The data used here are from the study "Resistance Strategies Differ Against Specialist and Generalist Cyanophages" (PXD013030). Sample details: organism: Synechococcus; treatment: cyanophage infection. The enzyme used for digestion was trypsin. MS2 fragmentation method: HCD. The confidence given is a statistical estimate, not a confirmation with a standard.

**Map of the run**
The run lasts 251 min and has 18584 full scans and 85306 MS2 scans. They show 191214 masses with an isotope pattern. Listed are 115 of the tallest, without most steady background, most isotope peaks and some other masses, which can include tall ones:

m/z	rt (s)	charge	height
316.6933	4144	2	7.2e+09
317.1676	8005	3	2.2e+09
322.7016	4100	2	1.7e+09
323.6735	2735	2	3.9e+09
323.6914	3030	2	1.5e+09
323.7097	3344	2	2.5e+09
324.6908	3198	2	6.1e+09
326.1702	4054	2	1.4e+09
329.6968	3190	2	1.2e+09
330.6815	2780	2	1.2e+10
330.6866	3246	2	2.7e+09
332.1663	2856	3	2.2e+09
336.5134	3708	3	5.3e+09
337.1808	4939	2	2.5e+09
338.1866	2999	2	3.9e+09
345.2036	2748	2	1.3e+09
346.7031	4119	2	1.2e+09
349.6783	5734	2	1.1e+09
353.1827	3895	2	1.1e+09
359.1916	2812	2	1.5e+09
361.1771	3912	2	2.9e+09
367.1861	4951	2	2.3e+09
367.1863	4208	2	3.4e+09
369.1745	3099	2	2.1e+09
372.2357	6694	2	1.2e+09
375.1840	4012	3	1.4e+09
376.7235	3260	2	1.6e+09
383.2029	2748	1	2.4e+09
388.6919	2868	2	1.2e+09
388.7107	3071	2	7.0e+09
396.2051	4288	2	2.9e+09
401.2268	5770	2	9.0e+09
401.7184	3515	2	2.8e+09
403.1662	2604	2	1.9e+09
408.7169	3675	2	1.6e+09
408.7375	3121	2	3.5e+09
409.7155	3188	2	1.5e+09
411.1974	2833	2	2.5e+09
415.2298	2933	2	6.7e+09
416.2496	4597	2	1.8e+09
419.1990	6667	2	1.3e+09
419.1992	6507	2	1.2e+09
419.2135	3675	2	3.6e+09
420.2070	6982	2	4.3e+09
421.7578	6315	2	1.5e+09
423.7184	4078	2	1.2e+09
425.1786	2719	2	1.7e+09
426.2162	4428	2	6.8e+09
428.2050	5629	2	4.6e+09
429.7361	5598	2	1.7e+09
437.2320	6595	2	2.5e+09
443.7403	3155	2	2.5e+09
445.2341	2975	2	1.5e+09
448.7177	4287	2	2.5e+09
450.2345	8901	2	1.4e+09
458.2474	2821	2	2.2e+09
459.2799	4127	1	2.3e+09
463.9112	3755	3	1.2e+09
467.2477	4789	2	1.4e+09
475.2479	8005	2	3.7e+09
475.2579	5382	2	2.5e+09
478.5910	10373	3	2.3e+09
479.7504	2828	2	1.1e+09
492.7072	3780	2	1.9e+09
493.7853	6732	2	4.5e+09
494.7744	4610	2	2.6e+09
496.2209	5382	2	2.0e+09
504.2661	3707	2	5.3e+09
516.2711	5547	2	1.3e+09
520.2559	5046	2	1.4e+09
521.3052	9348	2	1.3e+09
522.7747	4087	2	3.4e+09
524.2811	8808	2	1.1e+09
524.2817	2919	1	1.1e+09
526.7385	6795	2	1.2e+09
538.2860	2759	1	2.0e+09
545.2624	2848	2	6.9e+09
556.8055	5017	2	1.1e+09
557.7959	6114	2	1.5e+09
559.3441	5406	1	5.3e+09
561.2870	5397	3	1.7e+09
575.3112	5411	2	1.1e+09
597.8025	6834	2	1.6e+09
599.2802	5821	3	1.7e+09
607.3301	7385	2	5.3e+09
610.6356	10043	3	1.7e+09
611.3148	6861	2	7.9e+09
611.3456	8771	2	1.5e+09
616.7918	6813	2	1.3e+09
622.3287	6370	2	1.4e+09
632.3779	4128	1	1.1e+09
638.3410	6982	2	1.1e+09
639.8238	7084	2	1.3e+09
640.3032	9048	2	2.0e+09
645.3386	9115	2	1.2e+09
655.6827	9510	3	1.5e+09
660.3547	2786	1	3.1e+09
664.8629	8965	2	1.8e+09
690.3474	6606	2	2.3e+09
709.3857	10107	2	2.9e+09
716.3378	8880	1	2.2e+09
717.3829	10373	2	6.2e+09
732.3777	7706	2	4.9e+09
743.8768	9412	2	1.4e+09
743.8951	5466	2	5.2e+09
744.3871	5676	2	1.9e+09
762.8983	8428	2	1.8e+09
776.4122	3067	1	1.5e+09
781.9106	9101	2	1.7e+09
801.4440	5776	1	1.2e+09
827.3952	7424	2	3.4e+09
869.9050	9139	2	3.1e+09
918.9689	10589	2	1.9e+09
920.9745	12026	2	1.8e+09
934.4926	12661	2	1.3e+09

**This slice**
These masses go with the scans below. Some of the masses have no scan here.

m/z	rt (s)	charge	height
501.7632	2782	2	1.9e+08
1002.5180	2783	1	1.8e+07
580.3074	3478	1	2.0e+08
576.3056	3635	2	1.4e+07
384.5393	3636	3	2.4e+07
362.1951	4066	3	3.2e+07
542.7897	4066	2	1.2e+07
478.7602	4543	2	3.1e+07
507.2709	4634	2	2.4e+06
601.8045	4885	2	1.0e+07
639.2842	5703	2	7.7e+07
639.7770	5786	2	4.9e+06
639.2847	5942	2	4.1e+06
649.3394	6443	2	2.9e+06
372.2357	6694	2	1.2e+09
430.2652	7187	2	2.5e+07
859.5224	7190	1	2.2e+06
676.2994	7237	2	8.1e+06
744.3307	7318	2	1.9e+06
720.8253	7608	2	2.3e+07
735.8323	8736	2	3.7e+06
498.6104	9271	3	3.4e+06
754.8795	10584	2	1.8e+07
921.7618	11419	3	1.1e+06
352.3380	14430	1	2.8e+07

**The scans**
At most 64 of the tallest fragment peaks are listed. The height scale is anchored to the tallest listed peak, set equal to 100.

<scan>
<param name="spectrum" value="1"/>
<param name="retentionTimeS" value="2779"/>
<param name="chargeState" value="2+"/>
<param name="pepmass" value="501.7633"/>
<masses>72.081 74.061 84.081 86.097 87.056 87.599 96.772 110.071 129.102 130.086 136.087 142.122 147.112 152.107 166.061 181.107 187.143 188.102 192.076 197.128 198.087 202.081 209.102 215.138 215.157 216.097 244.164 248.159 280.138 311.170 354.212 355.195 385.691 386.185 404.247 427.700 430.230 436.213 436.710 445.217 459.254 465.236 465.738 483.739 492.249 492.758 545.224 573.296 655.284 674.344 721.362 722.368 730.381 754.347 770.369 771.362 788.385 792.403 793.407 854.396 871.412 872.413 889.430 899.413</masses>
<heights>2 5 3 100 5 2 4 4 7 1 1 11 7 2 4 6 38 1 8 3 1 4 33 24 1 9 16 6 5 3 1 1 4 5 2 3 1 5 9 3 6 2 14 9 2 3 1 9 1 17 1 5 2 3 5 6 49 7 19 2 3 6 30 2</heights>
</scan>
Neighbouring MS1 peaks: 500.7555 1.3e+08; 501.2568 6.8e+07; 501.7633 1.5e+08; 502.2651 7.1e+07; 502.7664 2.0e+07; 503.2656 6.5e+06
Proposed peptides:
1. ITNTNSQPK | secure, 99%
Matched peaks:
| m/z | ion |
|---|---|
| 74.061 | T immonium |
| 84.081 | K-NH3 immonium |
| 86.097 | L/I immonium |
| 87.056 | N immonium |
| 129.102 | y1-H2O |
| 130.086 | y1-NH3 |
| 147.112 | y1 |
| 187.143 | a2 |
| 188.102 | int TN-CO |
| 197.128 | b2-H2O |
| 198.087 | int TN-H2O |
| 202.081 | int NS |
| 215.138 | b2 |
| 216.097 | int TN |
| 244.164 | y2 |
| 311.170 | b3-H2O |
| 354.212 | y3-H2O |
| 355.195 | y3-NH3 |
| 385.691 | y7-H2O(2+) |
| 386.185 | y7-NH3(2+) |
| 430.230 | b4 |
| 436.213 | y8-H2O(2+) |
| 436.710 | y8-NH3(2+) |
| 445.217 | y8(2+) |
| 459.254 | y4 |
| 492.758 | precursor-H2O(2+) |
| 573.296 | y5 |
| 674.344 | y6 |
| 770.369 | y7-H2O |
| 771.362 | y7-NH3 |
| 788.385 | y7 |
| 872.413 | y8-NH3 |
| 889.430 | y8 |

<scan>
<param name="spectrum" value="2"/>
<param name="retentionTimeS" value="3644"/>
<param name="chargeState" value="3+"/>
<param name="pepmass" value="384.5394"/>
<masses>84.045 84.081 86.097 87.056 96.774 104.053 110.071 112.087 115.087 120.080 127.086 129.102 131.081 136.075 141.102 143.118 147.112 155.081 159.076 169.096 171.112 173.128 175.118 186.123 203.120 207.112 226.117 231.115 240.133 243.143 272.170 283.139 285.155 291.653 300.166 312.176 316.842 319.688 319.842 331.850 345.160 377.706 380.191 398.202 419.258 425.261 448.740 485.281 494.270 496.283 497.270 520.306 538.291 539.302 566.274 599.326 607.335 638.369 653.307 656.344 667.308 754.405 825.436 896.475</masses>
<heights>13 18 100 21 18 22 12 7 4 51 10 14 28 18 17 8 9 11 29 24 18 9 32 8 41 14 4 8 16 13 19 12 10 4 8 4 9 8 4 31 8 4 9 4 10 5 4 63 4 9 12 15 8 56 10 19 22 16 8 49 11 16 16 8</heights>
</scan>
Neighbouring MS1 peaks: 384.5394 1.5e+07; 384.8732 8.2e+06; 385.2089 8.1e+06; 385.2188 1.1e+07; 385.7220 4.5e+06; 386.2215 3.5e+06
Proposed peptides:
1. TGPAAFSTK(cam)SK | favoured, 70%
Matched peaks:
| m/z | ion |
|---|---|
| 84.081 | K-NH3 immonium |
| 120.080 | F immonium |
| 129.102 | y1-H2O |
| 131.081 | a2 |
| 147.112 | y1 |
| 159.076 | b2 |
| 226.117 | int GPA |
| 240.133 | int PAA |
| 331.850 | y9(3+) |
| 377.706 | y6(2+) |
| 380.191 | b5-H2O |
| 398.202 | b5 |
| 419.258 | y3 |
| 448.740 | y8(2+) |
| 497.270 | y9(2+) |
| 520.306 | y4 |
| 607.335 | y5 |
| 754.405 | y6 |
| 825.436 | y7 |
| 896.475 | y8 |

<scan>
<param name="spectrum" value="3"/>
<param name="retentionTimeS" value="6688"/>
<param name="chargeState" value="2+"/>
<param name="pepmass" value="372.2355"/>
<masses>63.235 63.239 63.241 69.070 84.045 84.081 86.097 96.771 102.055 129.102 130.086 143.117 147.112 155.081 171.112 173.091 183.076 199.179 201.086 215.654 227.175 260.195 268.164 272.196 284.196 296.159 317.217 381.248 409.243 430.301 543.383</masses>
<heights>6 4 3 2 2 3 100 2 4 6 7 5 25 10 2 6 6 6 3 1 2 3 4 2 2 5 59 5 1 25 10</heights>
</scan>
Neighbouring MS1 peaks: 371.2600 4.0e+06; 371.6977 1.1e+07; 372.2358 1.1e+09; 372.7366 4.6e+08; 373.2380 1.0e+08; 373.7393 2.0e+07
Proposed peptides:
1. EALIGIK | probable, 90%
Matched peaks:
| m/z | ion |
|---|---|
| 84.045 | E-H2O immonium |
| 84.081 | K-NH3 immonium |
| 86.097 | L/I immonium |
| 102.055 | a1 |
| 129.102 | y1-H2O |
| 130.086 | y1-NH3 |
| 143.117 | int IG-CO |
| 147.112 | y1 |
| 171.112 | int IG |
| 173.091 | a2 |
| 183.076 | b2-H2O |
| 199.179 | int LI-CO |
| 201.086 | b2 |
| 215.654 | y4(2+) |
| 227.175 | int LI |
| 260.195 | y2 |
| 272.196 | y5(2+) |
| 284.196 | int LIG |
| 296.159 | b3-H2O |
| 317.217 | y3 |
| 409.243 | b4-H2O |
| 430.301 | y4 |
| 543.383 | y5 |

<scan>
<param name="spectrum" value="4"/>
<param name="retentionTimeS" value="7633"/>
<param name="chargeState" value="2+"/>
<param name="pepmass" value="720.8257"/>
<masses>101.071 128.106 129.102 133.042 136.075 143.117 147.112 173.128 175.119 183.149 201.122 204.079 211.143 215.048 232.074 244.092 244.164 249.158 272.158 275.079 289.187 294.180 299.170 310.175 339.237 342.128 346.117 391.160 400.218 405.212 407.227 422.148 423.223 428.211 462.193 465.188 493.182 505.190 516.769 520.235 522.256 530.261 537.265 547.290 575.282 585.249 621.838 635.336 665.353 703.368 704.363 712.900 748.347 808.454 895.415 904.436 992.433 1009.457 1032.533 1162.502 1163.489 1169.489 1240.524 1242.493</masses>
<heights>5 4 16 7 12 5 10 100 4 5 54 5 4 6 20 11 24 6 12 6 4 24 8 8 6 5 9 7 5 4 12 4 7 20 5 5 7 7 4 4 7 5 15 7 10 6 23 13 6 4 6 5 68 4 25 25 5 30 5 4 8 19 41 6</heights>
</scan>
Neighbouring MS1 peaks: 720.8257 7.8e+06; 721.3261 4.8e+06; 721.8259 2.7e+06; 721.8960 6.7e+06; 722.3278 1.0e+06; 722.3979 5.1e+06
Proposed peptides:
1. TVAC(cam)NFPEDYPK | secure, 99%
Matched peaks:
| m/z | ion |
|---|---|
| 129.102 | y1-H2O |
| 133.042 | C(cam) immonium |
| 136.075 | Y immonium |
| 147.112 | y1 |
| 173.128 | a2 |
| 201.122 | b2 |
| 204.079 | int AC(cam)-CO |
| 232.074 | int AC(cam) |
| 244.164 | y2 |
| 272.158 | b3 |
| 275.079 | int C(cam)N |
| 342.128 | int PED |
| 346.117 | int AC(cam)N |
| 407.227 | y3 |
| 422.148 | int C(cam)NF |
| 493.182 | int AC(cam)NF |
| 505.190 | int PEDY |
| 522.256 | y4 |
| 585.249 | y9(2+) |
| 748.347 | y6 |
| 895.415 | y7 |
| 992.433 | y8-NH3 |
| 1009.457 | y8 |
| 1169.489 | y9 |
| 1240.524 | y10 |

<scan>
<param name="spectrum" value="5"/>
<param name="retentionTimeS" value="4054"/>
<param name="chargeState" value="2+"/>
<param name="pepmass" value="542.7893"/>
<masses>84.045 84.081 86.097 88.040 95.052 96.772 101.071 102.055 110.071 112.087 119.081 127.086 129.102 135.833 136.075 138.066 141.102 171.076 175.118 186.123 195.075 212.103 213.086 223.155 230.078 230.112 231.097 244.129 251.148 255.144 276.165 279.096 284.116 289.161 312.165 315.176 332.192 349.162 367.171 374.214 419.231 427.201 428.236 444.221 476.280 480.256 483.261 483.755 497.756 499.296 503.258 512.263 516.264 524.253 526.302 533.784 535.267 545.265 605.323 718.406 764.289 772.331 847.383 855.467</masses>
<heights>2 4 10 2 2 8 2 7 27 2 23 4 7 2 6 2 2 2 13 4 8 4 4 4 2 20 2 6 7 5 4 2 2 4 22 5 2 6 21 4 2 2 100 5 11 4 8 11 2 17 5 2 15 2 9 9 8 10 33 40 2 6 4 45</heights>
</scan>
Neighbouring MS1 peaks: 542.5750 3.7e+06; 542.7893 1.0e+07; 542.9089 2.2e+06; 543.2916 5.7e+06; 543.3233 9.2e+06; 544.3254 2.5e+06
Proposed peptides:
1. TQHLESITR | secure, 99%
Matched peaks:
| m/z | ion |
|---|---|
| 84.045 | E-H2O immonium |
| 86.097 | L/I immonium |
| 101.071 | Q immonium |
| 102.055 | E immonium |
| 110.071 | H immonium |
| 112.087 | R-NH3 immonium |
| 175.118 | y1 |
| 212.103 | b2-H2O |
| 213.086 | b2-NH3 |
| 223.155 | int HL-CO |
| 230.112 | b2 |
| 251.148 | int HL |
| 276.165 | y2 |
| 349.162 | b3-H2O |
| 367.171 | b3 |
| 419.231 | y7-H2O(2+) |
| 428.236 | y7(2+) |
| 476.280 | y4 |
| 480.256 | b4 |
| 483.261 | y8-H2O(2+) |
| 483.755 | y8-NH3(2+) |
| 533.784 | precursor-H2O(2+) |
| 605.323 | y5 |
| 718.406 | y6 |
| 855.467 | y7 |

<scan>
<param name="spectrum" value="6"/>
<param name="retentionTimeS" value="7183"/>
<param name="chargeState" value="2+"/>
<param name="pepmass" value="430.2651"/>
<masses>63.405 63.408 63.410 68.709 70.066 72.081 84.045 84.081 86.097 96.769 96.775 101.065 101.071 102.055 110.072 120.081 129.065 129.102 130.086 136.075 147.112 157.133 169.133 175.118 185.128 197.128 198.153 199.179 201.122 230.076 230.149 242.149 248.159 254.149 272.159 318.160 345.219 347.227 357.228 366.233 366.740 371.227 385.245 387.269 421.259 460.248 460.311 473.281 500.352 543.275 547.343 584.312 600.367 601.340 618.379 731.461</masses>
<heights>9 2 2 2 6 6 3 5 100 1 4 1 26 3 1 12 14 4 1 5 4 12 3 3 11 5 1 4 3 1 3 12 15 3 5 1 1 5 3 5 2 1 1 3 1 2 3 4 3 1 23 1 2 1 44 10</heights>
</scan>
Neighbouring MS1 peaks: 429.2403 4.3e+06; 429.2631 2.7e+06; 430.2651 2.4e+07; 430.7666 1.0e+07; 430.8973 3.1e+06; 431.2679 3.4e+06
Proposed peptides:
1. GALASLVTK | secure, 99%
Matched peaks:
| m/z | ion |
|---|---|
| 72.081 | V immonium |
| 84.081 | K-NH3 immonium |
| 86.097 | L/I immonium |
| 101.071 | a2 |
| 129.065 | b2 |
| 129.102 | y1-H2O |
| 130.086 | y1-NH3 |
| 147.112 | y1 |
| 157.133 | int AL-CO |
| 185.128 | int AL |
| 201.122 | int SL |
| 230.149 | y2-H2O |
| 242.149 | b3 |
| 248.159 | y2 |
| 254.149 | int LAS-H2O |
| 272.159 | int LAS |
| 347.227 | y3 |
| 357.228 | y7-H2O(2+) |
| 366.233 | y7(2+) |
| 371.227 | int ASLV |
| 385.245 | int LASL |
| 421.259 | precursor-H2O(2+) |
| 460.311 | y4 |
| 547.343 | y5 |
| 600.367 | y6-H2O |
| 618.379 | y6 |
| 731.461 | y7 |

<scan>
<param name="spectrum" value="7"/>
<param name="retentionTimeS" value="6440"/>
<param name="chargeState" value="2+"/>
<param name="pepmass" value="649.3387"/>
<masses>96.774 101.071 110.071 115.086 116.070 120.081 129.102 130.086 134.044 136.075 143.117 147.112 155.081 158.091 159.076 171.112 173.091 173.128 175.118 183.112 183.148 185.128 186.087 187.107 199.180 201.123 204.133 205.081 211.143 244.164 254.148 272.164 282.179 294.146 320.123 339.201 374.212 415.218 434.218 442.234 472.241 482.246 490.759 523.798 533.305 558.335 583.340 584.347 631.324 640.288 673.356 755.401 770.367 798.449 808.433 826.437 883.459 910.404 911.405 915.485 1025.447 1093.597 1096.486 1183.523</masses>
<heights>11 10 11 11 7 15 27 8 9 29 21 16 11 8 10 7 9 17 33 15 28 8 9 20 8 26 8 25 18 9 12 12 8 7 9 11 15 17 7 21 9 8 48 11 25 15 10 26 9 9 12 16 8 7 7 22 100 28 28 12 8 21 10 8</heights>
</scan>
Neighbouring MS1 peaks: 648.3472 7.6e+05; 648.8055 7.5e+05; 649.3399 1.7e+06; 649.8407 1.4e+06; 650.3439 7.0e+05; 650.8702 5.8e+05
Proposed peptides:
1. LIRDEQAGPLAD | secure, 99%
Matched peaks:
| m/z | ion |
|---|---|
| 101.071 | Q immonium |
| 134.044 | y1 |
| 199.180 | a2 |
| 205.081 | y2 |
| 282.179 | int PLA |
| 339.201 | int AGPL |
| 415.218 | y4 |
| 442.234 | b8(2+) |
| 472.241 | y5 |
| 482.246 | b9-NH3(2+) |
| 490.759 | b9(2+) |
| 755.401 | b6 |
| 798.449 | a7 |
| 808.433 | b7-H2O |
| 826.437 | b7 |
| 883.459 | b8 |
| 1093.597 | b10 |

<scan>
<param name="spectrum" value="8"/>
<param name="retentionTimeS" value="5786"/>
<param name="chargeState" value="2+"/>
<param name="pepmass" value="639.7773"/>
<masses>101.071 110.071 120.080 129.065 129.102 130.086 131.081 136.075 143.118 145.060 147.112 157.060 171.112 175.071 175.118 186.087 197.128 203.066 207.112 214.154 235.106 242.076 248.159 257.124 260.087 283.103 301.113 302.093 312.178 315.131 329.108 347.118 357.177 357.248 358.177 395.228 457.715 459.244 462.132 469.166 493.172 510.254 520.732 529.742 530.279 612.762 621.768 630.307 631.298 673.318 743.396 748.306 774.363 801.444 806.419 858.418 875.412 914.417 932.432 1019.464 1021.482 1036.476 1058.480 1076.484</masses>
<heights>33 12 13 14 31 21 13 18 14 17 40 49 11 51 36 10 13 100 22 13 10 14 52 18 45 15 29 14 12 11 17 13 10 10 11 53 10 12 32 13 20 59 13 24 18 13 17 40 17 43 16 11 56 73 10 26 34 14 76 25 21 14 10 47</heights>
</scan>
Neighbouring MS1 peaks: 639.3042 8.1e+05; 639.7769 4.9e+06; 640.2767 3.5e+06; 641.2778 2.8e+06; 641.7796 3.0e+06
Proposed peptides:
1. SDGSGTTYN(deam)FTK | secure, 99%
Matched peaks:
| m/z | ion |
|---|---|
| 120.080 | F immonium |
| 129.102 | y1-H2O |
| 130.086 | y1-NH3 |
| 136.075 | Y immonium |
| 145.060 | int GS |
| 147.112 | y1 |
| 175.071 | a2 |
| 203.066 | b2 |
| 242.076 | b3-H2O |
| 248.159 | y2 |
| 260.087 | b3 |
| 329.108 | b4-H2O |
| 347.118 | b4 |
| 395.228 | y3 |
| 457.715 | y8-H2O(2+) |
| 510.254 | y4 |
| 529.742 | y10-H2O(2+) |
| 673.318 | y5 |
| 774.363 | y6 |
| 875.412 | y7 |
| 914.417 | y8-H2O |
| 932.432 | y8 |
| 1019.464 | y9 |
| 1058.480 | y10-H2O |
| 1076.484 | y10 |

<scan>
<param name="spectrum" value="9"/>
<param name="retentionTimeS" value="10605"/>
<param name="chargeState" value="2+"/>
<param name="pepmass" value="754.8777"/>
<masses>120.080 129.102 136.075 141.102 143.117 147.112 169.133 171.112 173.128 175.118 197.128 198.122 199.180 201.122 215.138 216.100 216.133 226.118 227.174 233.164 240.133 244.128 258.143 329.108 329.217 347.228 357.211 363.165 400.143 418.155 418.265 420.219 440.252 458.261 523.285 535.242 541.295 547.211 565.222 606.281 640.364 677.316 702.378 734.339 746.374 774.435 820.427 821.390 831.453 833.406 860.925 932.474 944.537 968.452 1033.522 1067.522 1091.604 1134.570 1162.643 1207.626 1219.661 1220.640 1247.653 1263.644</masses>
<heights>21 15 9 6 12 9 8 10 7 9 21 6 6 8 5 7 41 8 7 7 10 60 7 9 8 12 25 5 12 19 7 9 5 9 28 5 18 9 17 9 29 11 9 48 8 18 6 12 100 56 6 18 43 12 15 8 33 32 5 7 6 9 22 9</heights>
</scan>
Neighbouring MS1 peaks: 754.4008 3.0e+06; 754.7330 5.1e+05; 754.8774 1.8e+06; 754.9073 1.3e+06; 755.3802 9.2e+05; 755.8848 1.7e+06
Proposed peptides:
1. DSSGAFIGGGELASLK | secure, 99%
Matched peaks:
| m/z | ion |
|---|---|
| 120.080 | F immonium |
| 129.102 | y1-H2O |
| 147.112 | y1 |
| 329.108 | b4-H2O |
| 329.217 | y3-H2O |
| 347.228 | y3 |
| 363.165 | int SGAF |
| 400.143 | b5-H2O |
| 418.155 | b5 |
| 418.265 | y4 |
| 547.211 | b6-H2O |
| 565.222 | b6 |
| 774.435 | y8 |
| 831.453 | y9 |
| 944.537 | y10 |
| 1091.604 | y11 |
| 1162.643 | y12 |
| 1219.661 | y13 |

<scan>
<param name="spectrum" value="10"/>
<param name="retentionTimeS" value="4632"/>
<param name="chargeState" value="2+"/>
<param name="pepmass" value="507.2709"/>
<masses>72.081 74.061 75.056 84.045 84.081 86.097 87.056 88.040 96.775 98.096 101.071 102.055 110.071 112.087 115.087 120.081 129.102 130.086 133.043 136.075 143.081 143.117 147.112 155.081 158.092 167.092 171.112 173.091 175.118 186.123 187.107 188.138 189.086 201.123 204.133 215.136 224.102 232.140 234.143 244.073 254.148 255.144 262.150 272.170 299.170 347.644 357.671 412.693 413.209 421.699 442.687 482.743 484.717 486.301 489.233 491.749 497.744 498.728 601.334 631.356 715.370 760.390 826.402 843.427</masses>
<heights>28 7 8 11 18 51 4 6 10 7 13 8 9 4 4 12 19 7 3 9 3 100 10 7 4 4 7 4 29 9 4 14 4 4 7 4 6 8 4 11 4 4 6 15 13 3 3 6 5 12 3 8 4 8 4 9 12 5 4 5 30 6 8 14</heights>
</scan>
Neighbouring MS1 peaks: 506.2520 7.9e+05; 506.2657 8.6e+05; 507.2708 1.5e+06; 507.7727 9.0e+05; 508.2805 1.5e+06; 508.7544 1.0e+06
Proposed peptides:
1. (cam)-IQNDTIPR | probable, 90%
Matched peaks:
| m/z | ion |
|---|---|
| 74.061 | T immonium |
| 84.045 | Q-NH3 immonium |
| 86.097 | L/I immonium |
| 87.056 | N immonium |
| 88.040 | D immonium |
| 101.071 | Q immonium |
| 112.087 | R-NH3 immonium |
| 143.117 | a1 |
| 158.092 | y1-NH3 |
| 171.112 | b1 |
| 175.118 | y1 |
| 215.136 | int TI |
| 255.144 | y2-NH3 |
| 272.170 | y2 |
| 299.170 | b2 |
| 413.209 | b3 |
| 486.301 | y4 |
| 601.334 | y5 |
| 715.370 | y6 |
| 826.402 | y7-NH3 |
| 843.427 | y7 |

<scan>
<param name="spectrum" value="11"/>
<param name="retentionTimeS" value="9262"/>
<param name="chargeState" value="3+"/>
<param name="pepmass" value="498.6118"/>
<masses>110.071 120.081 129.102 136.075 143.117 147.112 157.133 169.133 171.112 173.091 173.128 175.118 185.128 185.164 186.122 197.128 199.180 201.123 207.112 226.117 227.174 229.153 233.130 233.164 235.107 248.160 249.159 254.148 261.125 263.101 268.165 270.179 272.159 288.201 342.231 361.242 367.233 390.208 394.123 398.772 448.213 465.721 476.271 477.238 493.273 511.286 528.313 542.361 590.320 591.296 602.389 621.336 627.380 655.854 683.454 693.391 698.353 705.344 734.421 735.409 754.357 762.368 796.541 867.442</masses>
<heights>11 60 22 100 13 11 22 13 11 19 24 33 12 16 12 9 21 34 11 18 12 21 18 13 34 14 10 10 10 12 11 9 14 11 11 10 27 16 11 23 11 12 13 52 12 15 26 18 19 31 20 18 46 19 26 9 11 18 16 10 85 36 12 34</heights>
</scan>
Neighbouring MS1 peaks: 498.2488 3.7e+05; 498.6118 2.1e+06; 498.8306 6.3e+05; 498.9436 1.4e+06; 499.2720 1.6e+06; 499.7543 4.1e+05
Proposed peptides:
1. GK(cam)ATLVIYDDLTK | uncertain, 45%
2. (cam)-GKATLVIYDDLTK | outside chance, 15%
Matched peaks, assuming the first:
| m/z | ion |
|---|---|
| 129.102 | y1-H2O |
| 136.075 | Y immonium |
| 147.112 | y1 |
| 226.117 | b2-NH3 |
| 248.160 | y2 |
| 361.242 | y3 |
| 394.123 | int YDD |
| 476.271 | y4 |
| 511.286 | b5-NH3 |
| 528.313 | b5 |
| 591.296 | y5 |
| 627.380 | b6 |
| 754.357 | y6 |
| 867.442 | y7 |

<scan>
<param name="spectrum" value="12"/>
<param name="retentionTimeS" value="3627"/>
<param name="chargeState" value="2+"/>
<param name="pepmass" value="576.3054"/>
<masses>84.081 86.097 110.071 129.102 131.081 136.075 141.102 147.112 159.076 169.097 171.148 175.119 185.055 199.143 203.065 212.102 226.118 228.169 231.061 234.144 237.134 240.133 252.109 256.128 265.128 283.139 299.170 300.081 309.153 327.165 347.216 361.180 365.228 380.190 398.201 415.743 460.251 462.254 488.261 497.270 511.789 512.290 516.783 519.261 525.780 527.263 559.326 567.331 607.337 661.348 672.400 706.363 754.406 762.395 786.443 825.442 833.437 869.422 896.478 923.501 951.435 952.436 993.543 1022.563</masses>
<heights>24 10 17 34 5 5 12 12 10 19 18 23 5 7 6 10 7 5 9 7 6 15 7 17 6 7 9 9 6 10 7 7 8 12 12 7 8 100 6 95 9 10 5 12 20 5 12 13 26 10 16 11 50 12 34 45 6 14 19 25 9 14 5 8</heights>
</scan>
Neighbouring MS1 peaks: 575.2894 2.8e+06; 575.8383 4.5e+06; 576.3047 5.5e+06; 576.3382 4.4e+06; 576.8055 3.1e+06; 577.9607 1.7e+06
Proposed peptides:
1. TGPAAFSTK(cam)SK | favoured, 70%
Matched peaks:
| m/z | ion |
|---|---|
| 84.081 | K-NH3 immonium |
| 129.102 | y1-H2O |
| 131.081 | a2 |
| 147.112 | y1 |
| 159.076 | b2 |
| 226.118 | int GPA |
| 234.144 | y2 |
| 240.133 | int PAA |
| 256.128 | b3 |
| 299.170 | a4 |
| 309.153 | b4-H2O |
| 327.165 | b4 |
| 380.190 | b5-H2O |
| 398.201 | b5 |
| 488.261 | y9-H2O(2+) |
| 497.270 | y9(2+) |
| 525.780 | y10(2+) |
| 527.263 | b6-H2O |
| 607.337 | y5 |
| 754.406 | y6 |
| 825.442 | y7 |
| 896.478 | y8 |

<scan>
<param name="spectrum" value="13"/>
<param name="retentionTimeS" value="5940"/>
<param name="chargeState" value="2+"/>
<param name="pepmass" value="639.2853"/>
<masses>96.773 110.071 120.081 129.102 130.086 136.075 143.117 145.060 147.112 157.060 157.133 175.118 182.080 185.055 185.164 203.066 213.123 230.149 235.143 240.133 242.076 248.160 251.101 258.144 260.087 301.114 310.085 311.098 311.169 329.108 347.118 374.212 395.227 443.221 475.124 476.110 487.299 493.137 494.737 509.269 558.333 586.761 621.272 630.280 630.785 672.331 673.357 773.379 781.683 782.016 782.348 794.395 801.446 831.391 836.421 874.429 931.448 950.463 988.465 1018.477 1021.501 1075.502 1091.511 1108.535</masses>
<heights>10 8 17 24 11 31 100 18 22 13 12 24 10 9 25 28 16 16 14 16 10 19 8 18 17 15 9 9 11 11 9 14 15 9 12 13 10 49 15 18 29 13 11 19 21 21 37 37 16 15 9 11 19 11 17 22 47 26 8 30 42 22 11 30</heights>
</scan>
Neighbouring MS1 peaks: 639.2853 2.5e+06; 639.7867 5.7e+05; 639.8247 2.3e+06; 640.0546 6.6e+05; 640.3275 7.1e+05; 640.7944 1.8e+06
Relative to scan 8, this peptide measures about 0.98 Da lighter. Recurring here: that scan's b2, b3, b4, y1, y2 and y3. Shifted by that mass: that scan's y4 to 509.269, y5 to 672.331, y6 to 773.379, y7 to 874.429, y8 to 931.448.
Proposed peptides:
1. SDGSGTTYNFTK | secure, 99%
Matched peaks:
| m/z | ion |
|---|---|
| 120.081 | F immonium |
| 129.102 | y1-H2O |
| 130.086 | y1-NH3 |
| 136.075 | Y immonium |
| 147.112 | y1 |
| 185.055 | b2-H2O |
| 203.066 | b2 |
| 230.149 | y2-H2O |
| 242.076 | b3-H2O |
| 248.160 | y2 |
| 260.087 | b3 |
| 329.108 | b4-H2O |
| 347.118 | b4 |
| 395.227 | y3 |
| 509.269 | y4 |
| 586.761 | y11-H2O(2+) |
| 630.280 | precursor-H2O(2+) |
| 630.785 | precursor-H2O(2+) 13C |
| 672.331 | y5 |
| 773.379 | y6 |
| 874.429 | y7 |
| 931.448 | y8 |
| 1018.477 | y9 |
| 1075.502 | y10 |

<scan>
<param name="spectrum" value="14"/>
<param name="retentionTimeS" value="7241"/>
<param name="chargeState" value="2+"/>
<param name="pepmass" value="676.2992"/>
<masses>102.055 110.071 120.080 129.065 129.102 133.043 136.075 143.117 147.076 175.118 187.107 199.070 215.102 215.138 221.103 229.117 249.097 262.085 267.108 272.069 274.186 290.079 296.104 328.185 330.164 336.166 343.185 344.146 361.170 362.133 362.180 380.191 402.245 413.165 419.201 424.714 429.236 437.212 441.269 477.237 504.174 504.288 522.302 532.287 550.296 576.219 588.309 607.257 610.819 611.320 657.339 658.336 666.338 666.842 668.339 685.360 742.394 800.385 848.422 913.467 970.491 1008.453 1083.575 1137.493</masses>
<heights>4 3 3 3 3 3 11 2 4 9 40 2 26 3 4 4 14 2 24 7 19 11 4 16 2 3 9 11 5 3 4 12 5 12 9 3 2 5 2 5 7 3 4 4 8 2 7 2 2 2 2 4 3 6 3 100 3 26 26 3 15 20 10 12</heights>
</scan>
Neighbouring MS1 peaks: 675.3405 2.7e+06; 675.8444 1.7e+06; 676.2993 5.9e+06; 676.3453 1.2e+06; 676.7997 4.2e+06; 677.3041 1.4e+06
Proposed peptides:
1. DVEC(cam)YPGENLR | secure, 99%
Matched peaks:
| m/z | ion |
|---|---|
| 102.055 | E immonium |
| 133.043 | C(cam) immonium |
| 136.075 | Y immonium |
| 175.118 | y1 |
| 187.107 | a2 |
| 215.102 | b2 |
| 229.117 | int VE |
| 262.085 | int EC(cam)-CO |
| 272.069 | int EC(cam)-H2O |
| 290.079 | int EC(cam) |
| 343.185 | y6(2+) |
| 344.146 | b3 |
| 402.245 | y3 |
| 424.714 | y7(2+) |
| 504.174 | b4 |
| 588.309 | y5 |
| 668.339 | y6-NH3 |
| 685.360 | y6 |
| 848.422 | y7 |
| 1008.453 | y8 |
| 1137.493 | y9 |
Likely interfering peptide: EHLGLPNAEDVR [z=2] - b2 267.108, y2 274.186, b3 380.191, b4 437.212, b5 550.296, y7 800.385, y8 913.467, y9 970.491, y10 1083.575

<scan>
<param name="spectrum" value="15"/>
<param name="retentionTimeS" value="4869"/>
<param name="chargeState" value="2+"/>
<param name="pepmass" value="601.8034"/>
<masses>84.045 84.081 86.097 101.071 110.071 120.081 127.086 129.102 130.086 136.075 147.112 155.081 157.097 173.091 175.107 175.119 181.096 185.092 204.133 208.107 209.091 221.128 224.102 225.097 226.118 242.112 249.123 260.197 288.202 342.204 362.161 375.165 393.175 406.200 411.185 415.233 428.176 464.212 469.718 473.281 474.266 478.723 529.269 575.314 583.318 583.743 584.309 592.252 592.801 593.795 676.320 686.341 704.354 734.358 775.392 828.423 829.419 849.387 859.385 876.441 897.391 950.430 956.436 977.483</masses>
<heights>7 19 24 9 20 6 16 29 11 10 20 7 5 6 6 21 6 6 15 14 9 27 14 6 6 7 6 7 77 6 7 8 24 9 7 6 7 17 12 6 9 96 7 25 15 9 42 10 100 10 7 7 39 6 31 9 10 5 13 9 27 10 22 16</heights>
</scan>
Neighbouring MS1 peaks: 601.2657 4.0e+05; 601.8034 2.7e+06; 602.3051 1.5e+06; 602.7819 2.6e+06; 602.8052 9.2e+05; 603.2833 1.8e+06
Proposed peptides:
1. QPTTAETADLR | secure, 99%
Matched peaks:
| m/z | ion |
|---|---|
| 84.045 | E-H2O immonium |
| 86.097 | L/I immonium |
| 101.071 | a1 |
| 155.081 | int TA-H2O |
| 173.091 | int TA |
| 175.119 | y1 |
| 208.107 | b2-H2O |
| 209.091 | b2-NH3 |
| 226.118 | b2 |
| 288.202 | y2 |
| 411.185 | b4-NH3 |
| 474.266 | y4 |
| 575.314 | y5 |
| 592.801 | precursor-H2O(2+) |
| 686.341 | y6-H2O |
| 704.354 | y6 |
| 775.392 | y7 |
| 876.441 | y8 |
| 897.391 | b9-H2O |
| 977.483 | y9 |

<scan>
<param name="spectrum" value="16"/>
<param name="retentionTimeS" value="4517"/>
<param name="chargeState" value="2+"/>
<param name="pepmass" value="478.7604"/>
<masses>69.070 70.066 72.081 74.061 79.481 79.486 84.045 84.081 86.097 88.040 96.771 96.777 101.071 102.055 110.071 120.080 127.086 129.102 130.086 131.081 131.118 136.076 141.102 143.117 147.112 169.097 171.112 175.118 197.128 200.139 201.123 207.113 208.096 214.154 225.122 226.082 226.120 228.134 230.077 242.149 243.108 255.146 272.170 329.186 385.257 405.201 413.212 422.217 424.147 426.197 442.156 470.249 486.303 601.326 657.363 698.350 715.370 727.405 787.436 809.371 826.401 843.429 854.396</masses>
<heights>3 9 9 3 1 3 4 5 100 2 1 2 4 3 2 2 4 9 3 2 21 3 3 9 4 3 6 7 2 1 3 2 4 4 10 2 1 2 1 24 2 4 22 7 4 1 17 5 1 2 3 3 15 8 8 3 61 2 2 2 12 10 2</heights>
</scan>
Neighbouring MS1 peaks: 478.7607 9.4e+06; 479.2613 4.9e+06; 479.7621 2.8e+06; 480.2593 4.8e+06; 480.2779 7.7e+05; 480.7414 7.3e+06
Relative to scan 10, the neutral mass is about 57.02 Da lighter. Shared peaks include that scan's y1, y2, y4, y5, y6 and y7. Moved by the same mass: that scan's b2 to 242.149.
Proposed peptides:
1. IQNDTIPR | secure, 99%
Matched peaks:
| m/z | ion |
|---|---|
| 70.066 | P immonium |
| 74.061 | T immonium |
| 84.045 | Q-NH3 immonium |
| 86.097 | L/I immonium |
| 88.040 | D immonium |
| 101.071 | Q immonium |
| 175.118 | y1 |
| 214.154 | a2 |
| 225.122 | b2-NH3 |
| 230.077 | int ND |
| 242.149 | b2 |
| 243.108 | int QN |
| 255.146 | y2-NH3 |
| 272.170 | y2 |
| 385.257 | y3 |
| 413.212 | y7-H2O(2+) |
| 422.217 | y7(2+) |
| 470.249 | precursor-NH3(2+) |
| 486.303 | y4 |
| 601.326 | y5 |
| 698.350 | y6-NH3 |
| 715.370 | y6 |
| 826.401 | y7-NH3 |
| 843.429 | y7 |

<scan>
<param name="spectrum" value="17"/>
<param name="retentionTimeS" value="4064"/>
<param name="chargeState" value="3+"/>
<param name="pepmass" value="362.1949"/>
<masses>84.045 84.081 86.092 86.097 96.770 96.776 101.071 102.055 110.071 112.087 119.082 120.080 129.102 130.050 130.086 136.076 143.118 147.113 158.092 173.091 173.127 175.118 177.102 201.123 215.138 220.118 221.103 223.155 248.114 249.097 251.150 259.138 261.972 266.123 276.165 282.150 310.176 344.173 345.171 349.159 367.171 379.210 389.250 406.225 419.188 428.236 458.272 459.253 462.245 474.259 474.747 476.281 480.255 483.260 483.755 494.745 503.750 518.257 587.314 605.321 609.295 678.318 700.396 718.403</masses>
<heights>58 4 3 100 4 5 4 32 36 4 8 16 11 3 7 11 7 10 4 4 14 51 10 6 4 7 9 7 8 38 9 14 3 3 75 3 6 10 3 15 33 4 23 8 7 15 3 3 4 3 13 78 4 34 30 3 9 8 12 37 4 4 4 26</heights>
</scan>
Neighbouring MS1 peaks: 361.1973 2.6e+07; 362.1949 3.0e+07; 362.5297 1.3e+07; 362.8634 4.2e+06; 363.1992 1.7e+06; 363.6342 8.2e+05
Same neutral mass as scan 5, in a different charge state and at about the same time. The peaks in common include that scan's b3, b4, y1, y2, y4, y5, y6 and y7(2+).
Proposed peptides:
1. TQHLESITR | secure, 99%
Matched peaks:
| m/z | ion |
|---|---|
| 84.045 | E-H2O immonium |
| 86.097 | L/I immonium |
| 101.071 | Q immonium |
| 102.055 | E immonium |
| 110.071 | H immonium |
| 112.087 | R-NH3 immonium |
| 158.092 | y1-NH3 |
| 173.127 | int SI-CO |
| 175.118 | y1 |
| 201.123 | int SI |
| 215.138 | int IT |
| 223.155 | int HL-CO |
| 251.150 | int HL |
| 259.138 | y2-NH3 |
| 266.123 | int QH |
| 276.165 | y2 |
| 349.159 | b3-H2O |
| 367.171 | b3 |
| 379.210 | int QHL |
| 389.250 | y3 |
| 428.236 | y7(2+) |
| 458.272 | y4-H2O |
| 459.253 | y4-NH3 |
| 462.245 | b4-H2O |
| 476.281 | y4 |
| 480.255 | b4 |
| 483.260 | y8-H2O(2+) |
| 483.755 | y8-NH3(2+) |
| 587.314 | y5-H2O |
| 605.321 | y5 |
| 609.295 | b5 |
| 678.318 | b6-H2O |
| 700.396 | y6-H2O |
| 718.403 | y6 |

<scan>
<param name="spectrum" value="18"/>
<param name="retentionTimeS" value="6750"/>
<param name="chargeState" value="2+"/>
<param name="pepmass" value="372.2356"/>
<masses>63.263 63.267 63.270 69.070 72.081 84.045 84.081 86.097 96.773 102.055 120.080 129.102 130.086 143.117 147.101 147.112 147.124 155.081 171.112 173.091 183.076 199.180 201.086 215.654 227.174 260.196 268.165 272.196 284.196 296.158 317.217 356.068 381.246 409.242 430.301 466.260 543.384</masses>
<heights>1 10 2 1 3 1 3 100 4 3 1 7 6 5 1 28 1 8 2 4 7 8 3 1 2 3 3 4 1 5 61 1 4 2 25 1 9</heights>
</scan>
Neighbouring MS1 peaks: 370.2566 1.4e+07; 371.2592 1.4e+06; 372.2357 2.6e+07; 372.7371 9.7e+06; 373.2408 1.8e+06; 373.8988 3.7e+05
Same precursor as scan 3. Shared peaks include scan 3's b2, y1, y2, y3, y4, y4(2+), y5 and y5(2+).
Proposed peptides:
1. EALIGIK | probable, 85%
Matched peaks:
| m/z | ion |
|---|---|
| 84.045 | E-H2O immonium |
| 84.081 | K-NH3 immonium |
| 86.097 | L/I immonium |
| 102.055 | a1 |
| 129.102 | y1-H2O |
| 130.086 | y1-NH3 |
| 143.117 | int IG-CO |
| 147.112 | y1 |
| 171.112 | int IG |
| 173.091 | a2 |
| 183.076 | b2-H2O |
| 199.180 | int LI-CO |
| 201.086 | b2 |
| 215.654 | y4(2+) |
| 227.174 | int LI |
| 260.196 | y2 |
| 272.196 | y5(2+) |
| 284.196 | int LIG |
| 296.158 | b3-H2O |
| 317.217 | y3 |
| 409.242 | b4-H2O |
| 430.301 | y4 |
| 466.260 | b5-H2O |
| 543.384 | y5 |

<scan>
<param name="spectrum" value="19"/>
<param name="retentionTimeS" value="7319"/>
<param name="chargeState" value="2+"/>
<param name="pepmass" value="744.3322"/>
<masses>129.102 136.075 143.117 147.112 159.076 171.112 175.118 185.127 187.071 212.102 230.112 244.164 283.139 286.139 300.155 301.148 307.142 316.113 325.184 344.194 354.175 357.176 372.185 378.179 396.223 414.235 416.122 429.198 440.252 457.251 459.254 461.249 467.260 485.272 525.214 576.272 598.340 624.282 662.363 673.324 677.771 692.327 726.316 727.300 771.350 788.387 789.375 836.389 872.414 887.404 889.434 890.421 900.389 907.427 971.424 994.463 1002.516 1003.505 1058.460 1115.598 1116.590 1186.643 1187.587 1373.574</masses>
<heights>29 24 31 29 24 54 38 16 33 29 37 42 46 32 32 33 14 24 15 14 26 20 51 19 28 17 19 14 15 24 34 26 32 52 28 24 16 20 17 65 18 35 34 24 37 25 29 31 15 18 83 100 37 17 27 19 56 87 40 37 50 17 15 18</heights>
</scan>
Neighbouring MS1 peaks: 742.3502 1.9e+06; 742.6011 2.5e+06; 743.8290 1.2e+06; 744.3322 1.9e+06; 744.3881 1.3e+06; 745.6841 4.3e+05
Proposed peptides:
1. IGEESAEFVM(ox)AC(cam)K via the M+1 peak | secure, 99%
Matched peaks:
| m/z | ion |
|---|---|
| 129.102 | y1-H2O |
| 143.117 | a2 |
| 147.112 | y1 |
| 171.112 | b2 |
| 300.155 | b3 |
| 307.142 | y2 |
| 378.179 | y3 |
| 429.198 | b4 |
| 525.214 | y4 |
| 624.282 | y5 |
| 771.350 | y6 |
| 836.389 | y7-CH4SO |
| 900.389 | y7 |
| 907.427 | y8-CH4SO |
| 971.424 | y8 |
| 994.463 | y9-CH4SO |
| 1058.460 | y9 |
| 1373.574 | y12 |

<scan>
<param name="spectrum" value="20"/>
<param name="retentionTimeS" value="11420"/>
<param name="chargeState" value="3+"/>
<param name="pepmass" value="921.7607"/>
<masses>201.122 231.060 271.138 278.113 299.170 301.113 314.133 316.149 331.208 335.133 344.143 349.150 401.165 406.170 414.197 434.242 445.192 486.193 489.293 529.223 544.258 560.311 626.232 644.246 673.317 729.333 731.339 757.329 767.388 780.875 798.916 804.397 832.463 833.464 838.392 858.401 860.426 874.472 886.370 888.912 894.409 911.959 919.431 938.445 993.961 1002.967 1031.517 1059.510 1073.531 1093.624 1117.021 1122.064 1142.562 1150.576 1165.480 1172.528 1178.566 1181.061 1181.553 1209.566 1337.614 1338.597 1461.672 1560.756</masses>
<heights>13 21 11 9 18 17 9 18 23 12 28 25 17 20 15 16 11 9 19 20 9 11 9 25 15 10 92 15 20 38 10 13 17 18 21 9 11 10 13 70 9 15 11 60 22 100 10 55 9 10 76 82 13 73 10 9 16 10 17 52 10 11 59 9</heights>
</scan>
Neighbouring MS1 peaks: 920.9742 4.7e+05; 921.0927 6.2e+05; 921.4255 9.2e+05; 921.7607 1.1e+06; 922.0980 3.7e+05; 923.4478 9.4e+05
Proposed peptides:
1. DDLGQDIEVTDVPADMKDEADKWR via the M+2 peak | secure, 99%
Matched peaks:
| m/z | ion |
|---|---|
| 201.122 | int VT |
| 231.060 | b2 |
| 299.170 | int LGQ |
| 301.113 | int GQD |
| 316.149 | a3 |
| 344.143 | b3 |
| 401.165 | b4 |
| 414.197 | int DLGQ |
| 445.192 | int EVTD |
| 489.293 | y3 |
| 529.223 | b5 |
| 644.246 | b6 |
| 731.339 | y12(2+) |
| 757.329 | b7 |
| 780.875 | y13(2+) |
| 804.397 | y6 |
| 838.392 | y14(2+) |
| 886.370 | b8 |
| 888.912 | y15(2+) |
| 919.431 | y7 |
| 938.445 | y16(2+) |
| 993.961 | y17-H2O(2+) |
| 1002.967 | y17(2+) |
| 1059.510 | y18(2+) |
| 1117.021 | y19(2+) |
| 1172.528 | y20-NH3(2+) |
| 1178.566 | y9 |
| 1181.061 | y20(2+) |
| 1181.553 | y20(2+) 13C |
| 1209.566 | y21(2+) |
| 1461.672 | y12 |
| 1560.756 | y13 |

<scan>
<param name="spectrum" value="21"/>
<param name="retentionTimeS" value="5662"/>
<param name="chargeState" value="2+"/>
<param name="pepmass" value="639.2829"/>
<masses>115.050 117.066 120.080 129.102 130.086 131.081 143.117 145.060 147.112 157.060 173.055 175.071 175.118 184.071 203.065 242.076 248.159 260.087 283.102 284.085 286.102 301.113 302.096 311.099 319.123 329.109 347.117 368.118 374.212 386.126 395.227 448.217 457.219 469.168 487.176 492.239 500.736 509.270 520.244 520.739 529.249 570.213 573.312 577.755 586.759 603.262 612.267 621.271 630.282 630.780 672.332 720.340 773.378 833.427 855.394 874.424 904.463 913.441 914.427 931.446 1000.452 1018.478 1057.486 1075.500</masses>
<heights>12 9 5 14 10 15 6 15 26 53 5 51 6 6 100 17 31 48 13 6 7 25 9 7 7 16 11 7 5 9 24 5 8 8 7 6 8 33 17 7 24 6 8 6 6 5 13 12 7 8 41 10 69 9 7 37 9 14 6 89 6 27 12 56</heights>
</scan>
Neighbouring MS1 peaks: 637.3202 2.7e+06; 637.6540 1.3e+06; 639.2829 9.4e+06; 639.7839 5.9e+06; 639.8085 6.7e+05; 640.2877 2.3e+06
The same precursor as scan 13, but 5 min earlier. Shared peaks include scan 13's y3, y4, y5, y6, y7, y8, y9 and y10.
Proposed peptides:
1. SDGSGTTYNFTK | secure, 99%
Matched peaks:
| m/z | ion |
|---|---|
| 117.066 | int GS-CO |
| 120.080 | F immonium |
| 129.102 | y1-H2O |
| 130.086 | y1-NH3 |
| 145.060 | int GS |
| 147.112 | y1 |
| 173.055 | int DG |
| 175.071 | a2 |
| 203.065 | b2 |
| 242.076 | b3-H2O |
| 248.159 | y2 |
| 260.087 | b3 |
| 319.123 | a4 |
| 329.109 | b4-H2O |
| 347.117 | b4 |
| 386.126 | b5-H2O |
| 395.227 | y3 |
| 457.219 | y8-H2O(2+) |
| 487.176 | b6-H2O |
| 492.239 | y4-NH3 |
| 500.736 | y9-H2O(2+) |
| 509.270 | y4 |
| 529.249 | y10-H2O(2+) |
| 586.759 | y11-H2O(2+) |
| 630.282 | precursor-H2O(2+) |
| 630.780 | precursor-H2O(2+) 13C |
| 672.332 | y5 |
| 773.378 | y6 |
| 874.424 | y7 |
| 913.441 | y8-H2O |
| 914.427 | y8-NH3 |
| 931.446 | y8 |
| 1018.478 | y9 |
| 1057.486 | y10-H2O |
| 1075.500 | y10 |

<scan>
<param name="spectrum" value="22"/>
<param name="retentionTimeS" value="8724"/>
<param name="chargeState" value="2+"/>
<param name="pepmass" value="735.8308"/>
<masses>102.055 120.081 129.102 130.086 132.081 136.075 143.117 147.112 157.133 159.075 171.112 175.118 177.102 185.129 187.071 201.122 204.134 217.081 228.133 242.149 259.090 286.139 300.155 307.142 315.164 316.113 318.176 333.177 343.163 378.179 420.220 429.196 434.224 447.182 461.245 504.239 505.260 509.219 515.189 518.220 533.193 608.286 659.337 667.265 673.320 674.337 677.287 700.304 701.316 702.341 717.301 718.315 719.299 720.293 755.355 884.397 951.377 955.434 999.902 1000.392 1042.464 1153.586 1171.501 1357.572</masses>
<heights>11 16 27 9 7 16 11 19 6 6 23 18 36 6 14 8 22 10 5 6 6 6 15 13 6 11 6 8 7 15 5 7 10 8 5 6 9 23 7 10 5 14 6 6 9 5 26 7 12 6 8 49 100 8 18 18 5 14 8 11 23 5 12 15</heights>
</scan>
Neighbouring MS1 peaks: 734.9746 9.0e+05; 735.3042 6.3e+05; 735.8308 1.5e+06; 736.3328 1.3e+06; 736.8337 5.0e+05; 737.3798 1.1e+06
Proposed peptides:
1. IGEESAEFVMAC(cam)K | secure, 99%
Matched peaks:
| m/z | ion |
|---|---|
| 102.055 | E immonium |
| 120.081 | F immonium |
| 129.102 | y1-H2O |
| 130.086 | y1-NH3 |
| 143.117 | a2 |
| 147.112 | y1 |
| 171.112 | b2 |
| 300.155 | b3 |
| 307.142 | y2 |
| 316.113 | int GEE |
| 378.179 | y3 |
| 429.196 | b4 |
| 509.219 | y4 |
| 608.286 | y5 |
| 755.355 | y6 |
| 884.397 | y7 |
| 955.434 | y8 |
| 1042.464 | y9 |
| 1171.501 | y10 |
| 1357.572 | y12 |

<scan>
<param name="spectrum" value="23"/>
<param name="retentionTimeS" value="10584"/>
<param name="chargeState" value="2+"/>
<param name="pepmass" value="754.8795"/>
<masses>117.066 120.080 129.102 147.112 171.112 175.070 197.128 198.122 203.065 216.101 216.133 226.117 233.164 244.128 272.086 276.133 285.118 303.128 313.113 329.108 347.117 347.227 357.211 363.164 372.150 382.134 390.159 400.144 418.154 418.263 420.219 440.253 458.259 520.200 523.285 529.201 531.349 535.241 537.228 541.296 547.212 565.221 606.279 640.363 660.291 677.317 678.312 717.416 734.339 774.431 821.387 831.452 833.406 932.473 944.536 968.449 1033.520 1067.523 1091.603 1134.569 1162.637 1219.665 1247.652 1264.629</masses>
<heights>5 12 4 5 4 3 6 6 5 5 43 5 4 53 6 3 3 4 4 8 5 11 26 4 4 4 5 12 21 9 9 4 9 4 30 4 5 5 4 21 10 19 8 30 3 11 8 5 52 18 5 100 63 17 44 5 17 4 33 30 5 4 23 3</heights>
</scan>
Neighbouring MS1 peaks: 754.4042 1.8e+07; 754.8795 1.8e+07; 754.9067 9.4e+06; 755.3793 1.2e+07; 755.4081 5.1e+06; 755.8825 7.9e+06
The same precursor as scan 9 and at about the same time. Recurring here: that scan's y3, y4, y8, y9, y10, y11, y12 and y13.
Proposed peptides:
1. DSSGAFIGGGELASLK | secure, 99%
Matched peaks:
| m/z | ion |
|---|---|
| 120.080 | F immonium |
| 129.102 | y1-H2O |
| 147.112 | y1 |
| 175.070 | a2 |
| 203.065 | b2 |
| 272.086 | b3-H2O |
| 276.133 | int GAF |
| 303.128 | int SSGA |
| 329.108 | b4-H2O |
| 347.117 | b4 |
| 347.227 | y3 |
| 363.164 | int SGAF |
| 390.159 | a5 |
| 400.144 | b5-H2O |
| 418.154 | b5 |
| 418.263 | y4 |
| 531.349 | y5 |
| 537.228 | a6 |
| 547.212 | b6-H2O |
| 565.221 | b6 |
| 660.291 | b7-H2O |
| 678.312 | b7 |
| 717.416 | y7 |
| 774.431 | y8 |
| 831.452 | y9 |
| 944.536 | y10 |
| 1091.603 | y11 |
| 1162.637 | y12 |
| 1219.665 | y13 |

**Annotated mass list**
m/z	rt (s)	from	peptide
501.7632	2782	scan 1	ITNTNSQPK
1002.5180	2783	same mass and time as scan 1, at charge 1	ITNTNSQPK
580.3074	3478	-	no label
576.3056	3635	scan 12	TGPAAFSTK(cam)SK (uncertain)
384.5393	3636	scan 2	TGPAAFSTK(cam)SK (uncertain)
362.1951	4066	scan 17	TQHLESITR
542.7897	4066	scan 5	TQHLESITR
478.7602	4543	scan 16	IQNDTIPR
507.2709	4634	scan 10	(cam)-IQNDTIPR
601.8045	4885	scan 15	QPTTAETADLR
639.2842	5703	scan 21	SDGSGTTYNFTK
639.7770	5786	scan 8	SDGSGTTYN(deam)FTK
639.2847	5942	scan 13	SDGSGTTYNFTK
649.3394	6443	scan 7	LIRDEQAGPLAD
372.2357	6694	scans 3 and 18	EALIGIK
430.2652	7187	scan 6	GALASLVTK
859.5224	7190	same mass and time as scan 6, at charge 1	GALASLVTK
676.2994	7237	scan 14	DVEC(cam)YPGENLR
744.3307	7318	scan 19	IGEESAEFVM(ox)AC(cam)K via the M+1 peak
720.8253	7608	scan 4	TVAC(cam)NFPEDYPK
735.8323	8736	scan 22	IGEESAEFVMAC(cam)K
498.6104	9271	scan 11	GK(cam)ATLVIYDDLTK (only a guess)
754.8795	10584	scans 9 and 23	DSSGAFIGGGELASLK
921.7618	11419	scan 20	DDLGQDIEVTDVPADMKDEADKWR via the M+2 peak
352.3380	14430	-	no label